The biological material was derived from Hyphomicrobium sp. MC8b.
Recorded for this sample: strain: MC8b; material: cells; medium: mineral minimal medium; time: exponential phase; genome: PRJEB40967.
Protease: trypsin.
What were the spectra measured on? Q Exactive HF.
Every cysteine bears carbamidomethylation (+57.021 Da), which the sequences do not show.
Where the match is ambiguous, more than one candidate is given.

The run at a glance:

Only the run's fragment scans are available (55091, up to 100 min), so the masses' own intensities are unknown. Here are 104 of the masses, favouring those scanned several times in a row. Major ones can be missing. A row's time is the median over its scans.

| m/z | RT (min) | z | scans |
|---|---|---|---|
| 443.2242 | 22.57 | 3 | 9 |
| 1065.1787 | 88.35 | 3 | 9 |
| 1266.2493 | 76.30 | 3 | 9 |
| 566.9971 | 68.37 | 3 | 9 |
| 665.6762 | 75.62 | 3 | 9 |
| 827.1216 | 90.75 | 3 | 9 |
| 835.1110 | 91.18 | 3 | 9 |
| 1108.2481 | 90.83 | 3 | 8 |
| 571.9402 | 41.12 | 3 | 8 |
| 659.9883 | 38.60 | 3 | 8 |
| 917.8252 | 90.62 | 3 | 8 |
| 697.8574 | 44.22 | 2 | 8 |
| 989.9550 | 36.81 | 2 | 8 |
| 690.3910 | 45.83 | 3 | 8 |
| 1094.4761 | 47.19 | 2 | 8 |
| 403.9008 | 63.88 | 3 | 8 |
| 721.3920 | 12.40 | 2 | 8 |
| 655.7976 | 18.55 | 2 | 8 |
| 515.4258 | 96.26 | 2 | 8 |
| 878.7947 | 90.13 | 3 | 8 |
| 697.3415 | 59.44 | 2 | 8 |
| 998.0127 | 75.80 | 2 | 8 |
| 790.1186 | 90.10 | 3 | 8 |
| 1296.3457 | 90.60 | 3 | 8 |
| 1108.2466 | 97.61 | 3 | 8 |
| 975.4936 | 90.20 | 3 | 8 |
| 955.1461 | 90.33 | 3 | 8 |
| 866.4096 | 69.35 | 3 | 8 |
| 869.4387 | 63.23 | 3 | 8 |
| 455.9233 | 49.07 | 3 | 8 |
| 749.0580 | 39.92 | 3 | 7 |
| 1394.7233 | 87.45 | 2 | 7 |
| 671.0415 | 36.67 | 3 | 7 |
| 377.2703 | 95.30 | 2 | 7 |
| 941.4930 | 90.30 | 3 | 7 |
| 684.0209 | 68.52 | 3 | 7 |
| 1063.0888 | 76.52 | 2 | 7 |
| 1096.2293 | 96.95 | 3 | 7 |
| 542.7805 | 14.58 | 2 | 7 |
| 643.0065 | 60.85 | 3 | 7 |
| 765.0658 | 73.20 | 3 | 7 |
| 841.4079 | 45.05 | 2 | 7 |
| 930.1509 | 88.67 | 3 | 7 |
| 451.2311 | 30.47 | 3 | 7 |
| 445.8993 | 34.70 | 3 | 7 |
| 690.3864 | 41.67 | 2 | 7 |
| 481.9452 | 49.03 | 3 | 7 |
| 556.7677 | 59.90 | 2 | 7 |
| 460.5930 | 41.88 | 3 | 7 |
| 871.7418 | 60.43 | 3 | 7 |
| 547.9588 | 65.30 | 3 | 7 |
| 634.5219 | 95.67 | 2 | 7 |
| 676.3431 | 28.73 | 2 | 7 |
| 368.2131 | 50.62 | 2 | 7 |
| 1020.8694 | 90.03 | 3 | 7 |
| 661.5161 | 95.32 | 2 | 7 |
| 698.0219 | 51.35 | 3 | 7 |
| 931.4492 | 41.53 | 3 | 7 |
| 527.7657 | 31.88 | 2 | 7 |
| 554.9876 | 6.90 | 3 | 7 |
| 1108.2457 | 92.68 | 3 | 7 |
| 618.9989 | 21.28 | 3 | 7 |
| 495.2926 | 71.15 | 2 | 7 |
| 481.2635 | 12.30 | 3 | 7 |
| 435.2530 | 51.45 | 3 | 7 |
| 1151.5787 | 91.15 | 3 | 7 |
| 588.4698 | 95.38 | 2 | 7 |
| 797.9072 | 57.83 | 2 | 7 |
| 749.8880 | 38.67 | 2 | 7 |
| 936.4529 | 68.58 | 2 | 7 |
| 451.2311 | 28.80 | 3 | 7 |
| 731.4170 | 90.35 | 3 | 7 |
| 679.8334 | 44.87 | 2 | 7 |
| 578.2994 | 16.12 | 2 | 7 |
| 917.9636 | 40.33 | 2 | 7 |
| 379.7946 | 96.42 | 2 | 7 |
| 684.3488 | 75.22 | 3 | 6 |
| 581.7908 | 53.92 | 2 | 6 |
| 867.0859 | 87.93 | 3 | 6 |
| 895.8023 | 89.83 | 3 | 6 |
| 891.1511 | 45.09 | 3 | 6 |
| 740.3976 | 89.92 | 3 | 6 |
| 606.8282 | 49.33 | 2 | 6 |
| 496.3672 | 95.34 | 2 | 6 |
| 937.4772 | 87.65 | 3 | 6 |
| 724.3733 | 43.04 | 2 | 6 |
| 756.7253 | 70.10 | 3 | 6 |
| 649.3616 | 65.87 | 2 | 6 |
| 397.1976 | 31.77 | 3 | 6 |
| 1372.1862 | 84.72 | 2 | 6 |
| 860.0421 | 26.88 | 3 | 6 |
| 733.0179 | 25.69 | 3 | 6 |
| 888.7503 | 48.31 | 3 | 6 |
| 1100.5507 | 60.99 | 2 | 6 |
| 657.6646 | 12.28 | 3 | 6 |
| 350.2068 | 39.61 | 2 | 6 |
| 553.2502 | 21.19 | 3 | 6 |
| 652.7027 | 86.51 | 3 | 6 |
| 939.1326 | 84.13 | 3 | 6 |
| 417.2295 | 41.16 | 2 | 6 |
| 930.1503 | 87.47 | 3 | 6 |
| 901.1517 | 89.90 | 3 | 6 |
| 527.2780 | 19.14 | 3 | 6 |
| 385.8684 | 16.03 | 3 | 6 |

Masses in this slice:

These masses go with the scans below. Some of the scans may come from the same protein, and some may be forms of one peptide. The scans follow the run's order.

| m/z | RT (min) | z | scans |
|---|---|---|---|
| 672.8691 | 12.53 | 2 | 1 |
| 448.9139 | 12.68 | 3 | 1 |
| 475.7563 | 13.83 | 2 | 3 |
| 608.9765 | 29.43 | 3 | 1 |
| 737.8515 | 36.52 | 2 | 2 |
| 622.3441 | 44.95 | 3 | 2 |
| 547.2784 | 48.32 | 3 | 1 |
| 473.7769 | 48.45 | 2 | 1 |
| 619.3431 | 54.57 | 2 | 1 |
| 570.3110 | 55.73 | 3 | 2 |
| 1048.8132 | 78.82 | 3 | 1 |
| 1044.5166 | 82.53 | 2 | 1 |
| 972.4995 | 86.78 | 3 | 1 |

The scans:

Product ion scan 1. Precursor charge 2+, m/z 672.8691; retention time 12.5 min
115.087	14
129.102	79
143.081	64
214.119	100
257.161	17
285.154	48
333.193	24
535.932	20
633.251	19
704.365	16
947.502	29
ID: AAAAIKDNKEWK
ID confidence: 99%
Protein: Histidine--tRNA ligase (hisS, A0A1I7NLC5, Hyphomicrobium facile)
Marked peaks:
115.087	14	a2
129.102	79	y1-H2O
143.081	64	b2
214.119	100	b3
257.161	17	a4
285.154	48	b4
333.193	24	y2
535.932	20	?
633.251	19	?
704.365	16	y5
947.502	29	y7

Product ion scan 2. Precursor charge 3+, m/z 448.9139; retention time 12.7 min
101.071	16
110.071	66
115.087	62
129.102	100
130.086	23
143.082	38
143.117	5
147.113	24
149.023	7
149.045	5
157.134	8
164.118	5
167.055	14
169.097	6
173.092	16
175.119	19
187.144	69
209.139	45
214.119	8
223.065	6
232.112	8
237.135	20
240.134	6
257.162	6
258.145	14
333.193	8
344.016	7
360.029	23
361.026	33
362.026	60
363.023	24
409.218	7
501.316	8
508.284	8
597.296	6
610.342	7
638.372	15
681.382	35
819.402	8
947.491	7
The same neutral mass as scan 1, in a different charge state and at about the same time. Shared peaks include scan 1's b2, b3, y2 and y7.
ID: AAAAIKDNKEWK
ID confidence: 99%
Protein: Histidine--tRNA ligase (hisS, A0A1I7NLC5, Hyphomicrobium facile)
Marked peaks:
101.071	16	?
110.071	66	?
115.087	62	a2
129.102	100	y1-H2O
130.086	23	y1-NH3
143.082	38	b2
143.117	5	?
147.113	24	y1
149.023	7	?
149.045	5	?
157.134	8	?
164.118	5	?
167.055	14	?
169.097	6	?
173.092	16	?
175.119	19	?
187.144	69	?
209.139	45	?
214.119	8	b3
223.065	6	?
232.112	8	?
237.135	20	?
240.134	6	?
257.162	6	?
258.145	14	?
333.193	8	y2
344.016	7	?
360.029	23	?
361.026	33	?
362.026	60	?
363.023	24	?
409.218	7	?
501.316	8	?
508.284	8	?
597.296	6	?
610.342	7	?
638.372	15	?
681.382	35	?
819.402	8	y6
947.491	7	y7

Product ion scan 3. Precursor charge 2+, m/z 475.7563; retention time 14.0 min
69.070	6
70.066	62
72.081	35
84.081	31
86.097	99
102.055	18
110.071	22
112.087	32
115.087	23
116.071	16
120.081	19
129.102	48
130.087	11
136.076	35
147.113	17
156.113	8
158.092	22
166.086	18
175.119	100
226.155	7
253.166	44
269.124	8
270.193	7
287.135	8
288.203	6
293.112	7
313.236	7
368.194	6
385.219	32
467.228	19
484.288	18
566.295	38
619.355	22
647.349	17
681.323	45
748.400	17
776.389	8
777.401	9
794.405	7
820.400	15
ID: IRDVYER
ID confidence: 99%
Protein: a variant or close relative of Histidine--tRNA ligase (hisS, A0A1I7NLC5, Hyphomicrobium facile)
Marked peaks:
69.070	6	?
70.066	62	?
72.081	35	imm V
84.081	31	?
86.097	99	imm L/I
102.055	18	imm E
110.071	22	?
112.087	32	imm R-NH3
115.087	23	?
116.071	16	?
120.081	19	?
129.102	48	?
130.087	11	?
136.076	35	imm Y
147.113	17	?
156.113	8	?
158.092	22	y1-NH3
166.086	18	?
175.119	100	y1
226.155	7	?
253.166	44	b2-NH3
269.124	8	?
270.193	7	b2
287.135	8	y2-NH3
288.203	6	?
293.112	7	YE internal
313.236	7	?
368.194	6	b3-NH3
385.219	32	b3
467.228	19	y3
484.288	18	b4
566.295	38	y4
619.355	22	a5
647.349	17	b5
681.323	45	y5
748.400	17	a6
776.389	8	b6
777.401	9	?
794.405	7	?
820.400	15	y6-NH3

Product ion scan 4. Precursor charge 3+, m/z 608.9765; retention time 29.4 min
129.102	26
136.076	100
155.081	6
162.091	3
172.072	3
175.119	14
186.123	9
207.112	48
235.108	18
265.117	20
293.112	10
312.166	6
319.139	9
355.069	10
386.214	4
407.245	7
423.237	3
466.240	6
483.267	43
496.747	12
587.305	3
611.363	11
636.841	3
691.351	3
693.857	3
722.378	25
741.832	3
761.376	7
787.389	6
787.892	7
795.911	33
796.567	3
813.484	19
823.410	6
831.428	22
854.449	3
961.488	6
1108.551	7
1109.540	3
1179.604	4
ID: YAFGNVYRNEKPGPGR
ID confidence: 99%
Protein: Histidine--tRNA ligase (hisS, A0A1I7NLC5, Hyphomicrobium facile)
Marked peaks:
129.102	26	?
136.076	100	imm Y
155.081	6	PG internal
162.091	3	?
172.072	3	GN internal
175.119	14	y1
186.123	9	?
207.112	48	a2
235.108	18	b2
265.117	20	?
293.112	10	?
312.166	6	y3-NH3
319.139	9	FGN internal
355.069	10	?
386.214	4	y4
407.245	7	?
423.237	3	?
466.240	6	y5-NH3
483.267	43	y5
496.747	12	?
587.305	3	y10 2+
611.363	11	y6
636.841	3	y11 2+
691.351	3	?
693.857	3	?
722.378	25	y13 2+
741.832	3	?
761.376	7	?
787.389	6	?
787.892	7	?
795.911	33	y14 2+
796.567	3	?
813.484	19	?
823.410	6	?
831.428	22	y15 2+
854.449	3	y8
961.488	6	?
1108.551	7	?
1109.540	3	?
1179.604	4	?

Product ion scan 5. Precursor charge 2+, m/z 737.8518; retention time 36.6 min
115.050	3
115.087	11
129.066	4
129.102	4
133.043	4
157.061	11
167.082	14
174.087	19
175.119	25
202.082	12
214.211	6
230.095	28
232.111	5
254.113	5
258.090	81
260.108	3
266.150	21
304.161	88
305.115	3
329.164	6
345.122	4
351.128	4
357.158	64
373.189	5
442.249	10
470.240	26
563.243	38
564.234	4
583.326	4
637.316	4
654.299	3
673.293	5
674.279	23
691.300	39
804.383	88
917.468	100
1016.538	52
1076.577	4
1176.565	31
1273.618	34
ID: NSPCVIIQGSDER
ID confidence: 99%
Protein: Histidine--tRNA ligase (hisS, A0A1I7NLC5, Hyphomicrobium facile)
Marked peaks:
115.050	3	?
115.087	11	?
129.066	4	?
129.102	4	?
133.043	4	imm C(cam)
157.061	11	?
167.082	14	?
174.087	19	a2
175.119	25	y1
202.082	12	b2
214.211	6	?
230.095	28	PC-CO internal
232.111	5	CV-CO internal
254.113	5	?
258.090	81	PC internal
260.108	3	CV internal
266.150	21	?
304.161	88	y2
305.115	3	?
329.164	6	?
345.122	4	SPC internal
351.128	4	?
357.158	64	PCV internal
373.189	5	CVI internal
442.249	10	?
470.240	26	PCVI internal
563.243	38	y5
564.234	4	?
583.326	4	PCVII internal
637.316	4	y11 2+
654.299	3	?
673.293	5	y6-H2O
674.279	23	y6-NH3
691.300	39	y6
804.383	88	y7
917.468	100	y8
1016.538	52	y9
1076.577	4	?
1176.565	31	y10
1273.618	34	y11

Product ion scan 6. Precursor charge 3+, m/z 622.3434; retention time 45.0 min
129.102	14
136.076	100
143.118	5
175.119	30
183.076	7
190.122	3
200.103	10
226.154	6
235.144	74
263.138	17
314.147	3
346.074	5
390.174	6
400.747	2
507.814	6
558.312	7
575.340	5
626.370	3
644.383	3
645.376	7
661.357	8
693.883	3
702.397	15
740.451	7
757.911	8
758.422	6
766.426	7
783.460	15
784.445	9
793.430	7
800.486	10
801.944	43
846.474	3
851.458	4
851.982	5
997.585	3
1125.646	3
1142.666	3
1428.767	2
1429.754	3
ID: YVAQNFQTLPKPFRR
ID confidence: 99%
Protein: a variant or close relative of Histidine--tRNA ligase (hisS, A0A1I7NLC5, Hyphomicrobium facile)
Marked peaks:
129.102	14	?
136.076	100	imm Y
143.118	5	?
175.119	30	y1
183.076	7	?
190.122	3	?
200.103	10	AQ internal
226.154	6	PK internal
235.144	74	a2
263.138	17	b2
314.147	3	AQN internal
346.074	5	?
390.174	6	QNF internal
400.747	2	y6 2+
507.814	6	y8 2+
558.312	7	y4-NH3
575.340	5	y4
626.370	3	?
644.383	3	?
645.376	7	y10 2+
661.357	8	?
693.883	3	y11-NH3 2+
702.397	15	y11 2+
740.451	7	?
757.911	8	y12-NH3 2+
758.422	6	?
766.426	7	y12 2+
783.460	15	y6-NH3
784.445	9	?
793.430	7	y13-NH3 2+
800.486	10	y6
801.944	43	y13 2+
846.474	3	?
851.458	4	?
851.982	5	?
997.585	3	y8-NH3
1125.646	3	y9-NH3
1142.666	3	?
1428.767	2	?
1429.754	3	?

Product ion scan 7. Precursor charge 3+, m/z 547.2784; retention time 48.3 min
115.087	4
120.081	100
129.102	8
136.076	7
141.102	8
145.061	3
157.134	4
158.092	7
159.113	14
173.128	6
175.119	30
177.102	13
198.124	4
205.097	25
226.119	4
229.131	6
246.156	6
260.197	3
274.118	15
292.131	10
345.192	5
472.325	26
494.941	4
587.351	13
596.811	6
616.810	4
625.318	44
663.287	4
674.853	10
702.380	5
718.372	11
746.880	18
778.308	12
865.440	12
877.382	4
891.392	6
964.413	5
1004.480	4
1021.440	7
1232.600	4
ID: no confident match

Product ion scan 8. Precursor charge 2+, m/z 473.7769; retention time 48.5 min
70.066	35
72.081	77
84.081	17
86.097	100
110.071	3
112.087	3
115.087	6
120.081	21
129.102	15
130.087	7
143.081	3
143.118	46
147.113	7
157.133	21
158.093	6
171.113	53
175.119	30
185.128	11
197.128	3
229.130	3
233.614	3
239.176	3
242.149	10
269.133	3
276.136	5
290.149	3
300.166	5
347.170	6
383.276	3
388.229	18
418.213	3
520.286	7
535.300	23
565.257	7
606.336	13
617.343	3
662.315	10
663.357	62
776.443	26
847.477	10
ID: VALGAFAAAR
ID confidence: 99%
Protein: 3-oxoacyl-[acyl-carrier-protein] synthase 2 (SAMN04488557_0079, A0A1I7MTL8, Hyphomicrobium facile)
Marked peaks:
70.066	35	?
72.081	77	imm V
84.081	17	?
86.097	100	imm L/I
110.071	3	?
112.087	3	imm R-NH3
115.087	6	AA-CO internal
120.081	21	imm F
129.102	15	?
130.087	7	?
143.081	3	AA internal
143.118	46	a2
147.113	7	?
157.133	21	AL-CO internal
158.093	6	y1-NH3
171.113	53	b2
175.119	30	y1
185.128	11	AL internal
197.128	3	?
229.130	3	y2-NH3
233.614	3	?
239.176	3	?
242.149	10	ALG internal
269.133	3	?
276.136	5	GAF internal
290.149	3	AFA internal
300.166	5	y3-NH3
347.170	6	GAFA internal
383.276	3	?
388.229	18	y4
418.213	3	?
520.286	7	?
535.300	23	y5
565.257	7	?
606.336	13	y6
617.343	3	?
662.315	10	?
663.357	62	y7
776.443	26	y8
847.477	10	y9

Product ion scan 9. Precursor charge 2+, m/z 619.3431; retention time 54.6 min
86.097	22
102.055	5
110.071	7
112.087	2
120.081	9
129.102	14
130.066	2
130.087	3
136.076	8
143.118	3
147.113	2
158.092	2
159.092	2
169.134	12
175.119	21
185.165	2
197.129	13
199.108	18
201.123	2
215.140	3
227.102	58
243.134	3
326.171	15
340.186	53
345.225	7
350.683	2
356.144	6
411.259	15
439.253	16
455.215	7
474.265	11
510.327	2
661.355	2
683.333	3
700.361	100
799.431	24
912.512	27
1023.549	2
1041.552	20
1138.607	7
ID: VPELVPEEVAR
ID confidence: 99%
Marked peaks:
86.097	22	imm L/I
102.055	5	imm E
110.071	7	?
112.087	2	imm R-NH3
120.081	9	?
129.102	14	?
130.066	2	?
130.087	3	?
136.076	8	?
143.118	3	?
147.113	2	?
158.092	2	y1-NH3
159.092	2	?
169.134	12	a2
175.119	21	y1
185.165	2	?
197.129	13	b2
199.108	18	PE-CO internal
201.123	2	?
215.140	3	EL-CO internal
227.102	58	PE internal
243.134	3	EL internal
326.171	15	b3
340.186	53	PEL internal
345.225	7	y3
350.683	2	y6 2+
356.144	6	PEE internal
411.259	15	a4
439.253	16	b4
455.215	7	VPEE internal
474.265	11	y4
510.327	2	?
661.355	2	?
683.333	3	y6-NH3
700.361	100	y6
799.431	24	y7
912.512	27	y8
1023.549	2	y9-H2O
1041.552	20	y9
1138.607	7	y10

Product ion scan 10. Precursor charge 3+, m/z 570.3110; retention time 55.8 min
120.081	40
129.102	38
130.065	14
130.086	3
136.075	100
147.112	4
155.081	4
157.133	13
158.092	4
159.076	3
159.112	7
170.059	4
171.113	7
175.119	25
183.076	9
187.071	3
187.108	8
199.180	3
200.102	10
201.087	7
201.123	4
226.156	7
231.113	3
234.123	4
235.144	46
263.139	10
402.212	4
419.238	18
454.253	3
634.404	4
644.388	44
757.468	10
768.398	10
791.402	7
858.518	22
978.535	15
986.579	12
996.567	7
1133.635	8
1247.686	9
Compared with scan 6, the neutral mass is about 156.10 Da lighter. The peaks in common include that scan's b2 and y1. Shifted by that mass: scan 6's y4 to 419.24 (y3 here), y6 to 644.39 (y5 here).
ID: YVAQNFQTLPKPFR
ID confidence: 99%
Protein: a variant or close relative of Histidine--tRNA ligase (hisS, A0A1I7NLC5, Hyphomicrobium facile)
Marked peaks:
120.081	40	imm F
129.102	38	?
130.065	14	?
130.086	3	?
136.075	100	imm Y
147.112	4	?
155.081	4	?
157.133	13	?
158.092	4	y1-NH3
159.076	3	?
159.112	7	?
170.059	4	?
171.113	7	VA internal
175.119	25	y1
183.076	9	?
187.071	3	?
187.108	8	?
199.180	3	?
200.102	10	AQ internal
201.087	7	?
201.123	4	?
226.156	7	PK internal
231.113	3	?
234.123	4	?
235.144	46	a2
263.139	10	b2
402.212	4	y3-NH3
419.238	18	y3
454.253	3	?
634.404	4	?
644.388	44	y5
757.468	10	y6
768.398	10	?
791.402	7	?
858.518	22	y7
978.535	15	?
986.579	12	y8
996.567	7	?
1133.635	8	y9
1247.686	9	y10

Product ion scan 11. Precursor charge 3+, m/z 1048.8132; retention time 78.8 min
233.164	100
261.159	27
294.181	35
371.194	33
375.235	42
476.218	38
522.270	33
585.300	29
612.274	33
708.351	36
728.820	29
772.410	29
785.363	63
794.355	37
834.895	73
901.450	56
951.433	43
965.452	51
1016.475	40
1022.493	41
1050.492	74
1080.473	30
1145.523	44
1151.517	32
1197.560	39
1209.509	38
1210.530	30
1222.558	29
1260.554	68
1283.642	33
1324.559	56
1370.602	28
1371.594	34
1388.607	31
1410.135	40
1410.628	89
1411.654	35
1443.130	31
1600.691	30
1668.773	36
ID: FLPDQDRPNAGVFSFQDEDEQWM(+15.99)SLR selected as M+1
ID confidence: 85%
Protein: Histidine--tRNA ligase (hisS, A0A1I7NLC5, Hyphomicrobium facile)
Marked peaks:
233.164	100	a2
261.159	27	b2
294.181	35	?
371.194	33	?
375.235	42	y3
476.218	38	?
522.270	33	y4
585.300	29	?
612.274	33	PDQDR internal
708.351	36	y5
728.820	29	?
772.410	29	y6-CH4SO
785.363	63	?
794.355	37	?
834.895	73	?
901.450	56	y7-CH4SO
951.433	43	?
965.452	51	y7
1016.475	40	y8-CH4SO
1022.493	41	?
1050.492	74	?
1080.473	30	y8
1145.523	44	y9-CH4SO
1151.517	32	?
1197.560	39	?
1209.509	38	?
1210.530	30	?
1222.558	29	?
1260.554	68	y10-CH4SO
1283.642	33	?
1324.559	56	y10
1370.602	28	?
1371.594	34	?
1388.607	31	y11-CH4SO
1410.135	40	?
1410.628	89	?
1411.654	35	?
1443.130	31	?
1600.691	30	?
1668.773	36	?

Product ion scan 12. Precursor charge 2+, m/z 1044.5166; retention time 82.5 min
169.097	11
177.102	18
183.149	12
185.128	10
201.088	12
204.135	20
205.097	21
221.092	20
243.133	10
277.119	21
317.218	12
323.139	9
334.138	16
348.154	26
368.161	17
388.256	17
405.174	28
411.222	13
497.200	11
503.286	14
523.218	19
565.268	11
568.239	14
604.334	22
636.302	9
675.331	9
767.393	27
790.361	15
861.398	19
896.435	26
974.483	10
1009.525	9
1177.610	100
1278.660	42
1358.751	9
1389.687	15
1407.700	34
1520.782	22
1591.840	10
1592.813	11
ID: YGFEALETPAIEYTDALGK
ID confidence: 99%
Protein: Histidine--tRNA ligase (hisS, A0A1I7NLC5, Hyphomicrobium facile)
Marked peaks:
169.097	11	PA internal
177.102	18	GF-CO internal
183.149	12	?
185.128	10	AL internal
201.088	12	EA internal
204.135	20	y2
205.097	21	GF internal
221.092	20	b2
243.133	10	LE internal
277.119	21	FE internal
317.218	12	y3
323.139	9	?
334.138	16	GFE internal
348.154	26	FEA internal
368.161	17	b3
388.256	17	y4
405.174	28	GFEA internal
411.222	13	PAIE internal
497.200	11	b4
503.286	14	y5
523.218	19	?
565.268	11	?
568.239	14	b5
604.334	22	y6
636.302	9	?
675.331	9	PAIEYT internal
767.393	27	y7
790.361	15	?
861.398	19	?
896.435	26	y8
974.483	10	?
1009.525	9	y9
1177.610	100	y11
1278.660	42	y12
1358.751	9	?
1389.687	15	y13-H2O
1407.700	34	y13
1520.782	22	y14
1591.840	10	?
1592.813	11	?

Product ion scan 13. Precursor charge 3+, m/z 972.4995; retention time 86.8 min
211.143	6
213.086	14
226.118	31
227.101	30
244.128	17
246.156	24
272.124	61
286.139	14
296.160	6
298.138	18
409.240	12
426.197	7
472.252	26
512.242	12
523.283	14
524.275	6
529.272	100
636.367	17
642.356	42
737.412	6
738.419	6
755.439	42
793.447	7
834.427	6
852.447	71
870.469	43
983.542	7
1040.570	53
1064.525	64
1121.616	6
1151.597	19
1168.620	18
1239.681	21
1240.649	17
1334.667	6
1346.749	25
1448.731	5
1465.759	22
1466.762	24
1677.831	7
ID: N(+0.98)GVLPPTLNLTDPDPEAEGLDLIGPEAR selected as M+1
ID confidence: 90%
Protein: 3-oxoacyl-[acyl-carrier-protein] synthase 2 (SAMN04488557_0079, A0A1I7MTL8, Hyphomicrobium facile)
Marked peaks:
211.143	6	LP internal
213.086	14	DP internal
226.118	31	?
227.101	30	PE internal
244.128	17	a3
246.156	24	y2
272.124	61	b3
286.139	14	GLD internal
296.160	6	PPT internal
298.138	18	PEA internal
409.240	12	?
426.197	7	?
472.252	26	y4
512.242	12	y5-NH3
523.283	14	?
524.275	6	?
529.272	100	y5
636.367	17	PPTLNL internal
642.356	42	y6
737.412	6	?
738.419	6	y7-NH3
755.439	42	y7
793.447	7	b8
834.427	6	?
852.447	71	y8-H2O
870.469	43	y8
983.542	7	y9
1040.570	53	y10
1064.525	64	?
1121.616	6	b11
1151.597	19	y11-H2O
1168.620	18	?
1239.681	21	?
1240.649	17	y12
1334.667	6	?
1346.749	25	?
1448.731	5	b14
1465.759	22	?
1466.762	24	y14
1677.831	7	?

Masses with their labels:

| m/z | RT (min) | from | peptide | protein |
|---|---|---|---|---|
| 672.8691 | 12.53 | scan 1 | AAAAIKDNKEWK | hisS |
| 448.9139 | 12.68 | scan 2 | AAAAIKDNKEWK | hisS |
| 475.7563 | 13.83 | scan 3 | IRDVYER | a variant or close relative of hisS |
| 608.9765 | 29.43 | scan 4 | YAFGNVYRNEKPGPGR | hisS |
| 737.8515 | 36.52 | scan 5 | NSPCVIIQGSDER | hisS |
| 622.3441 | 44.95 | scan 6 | YVAQNFQTLPKPFRR | a variant or close relative of hisS |
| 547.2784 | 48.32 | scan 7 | unknown | - |
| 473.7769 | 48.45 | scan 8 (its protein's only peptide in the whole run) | VALGAFAAAR | 3-oxoacyl-[acyl-carrier-protein] synthase 2 (A0A1I7MTL8) (rests on one peptide) |
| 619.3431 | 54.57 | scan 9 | VPELVPEEVAR | - |
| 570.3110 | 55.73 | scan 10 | YVAQNFQTLPKPFR | a variant or close relative of hisS |
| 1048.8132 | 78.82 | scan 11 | FLPDQDRPNAGVFSFQDEDEQWM(+15.99)SLR selected as M+1 | hisS |
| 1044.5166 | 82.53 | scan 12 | YGFEALETPAIEYTDALGK | hisS |
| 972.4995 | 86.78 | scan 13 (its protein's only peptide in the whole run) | N(+0.98)GVLPPTLNLTDPDPEAEGLDLIGPEAR selected as M+1 | 3-oxoacyl-[acyl-carrier-protein] synthase 2 (A0A1I7MTL8) (rests on one peptide) |

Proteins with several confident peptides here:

- Scans 1, 2, 3, 4, 5, 6, 10, 11 and 12: 8 peptides of Histidine--tRNA ligase (hisS, A0A1I7NLC5, Hyphomicrobium facile) or of its close relatives.
- Scans 8 and 13: 2 peptides of 3-oxoacyl-[acyl-carrier-protein] synthase 2 (SAMN04488557_0079, A0A1I7MTL8, Hyphomicrobium facile). These scans cover residues 210-219 and 372-399 of its 426 residues.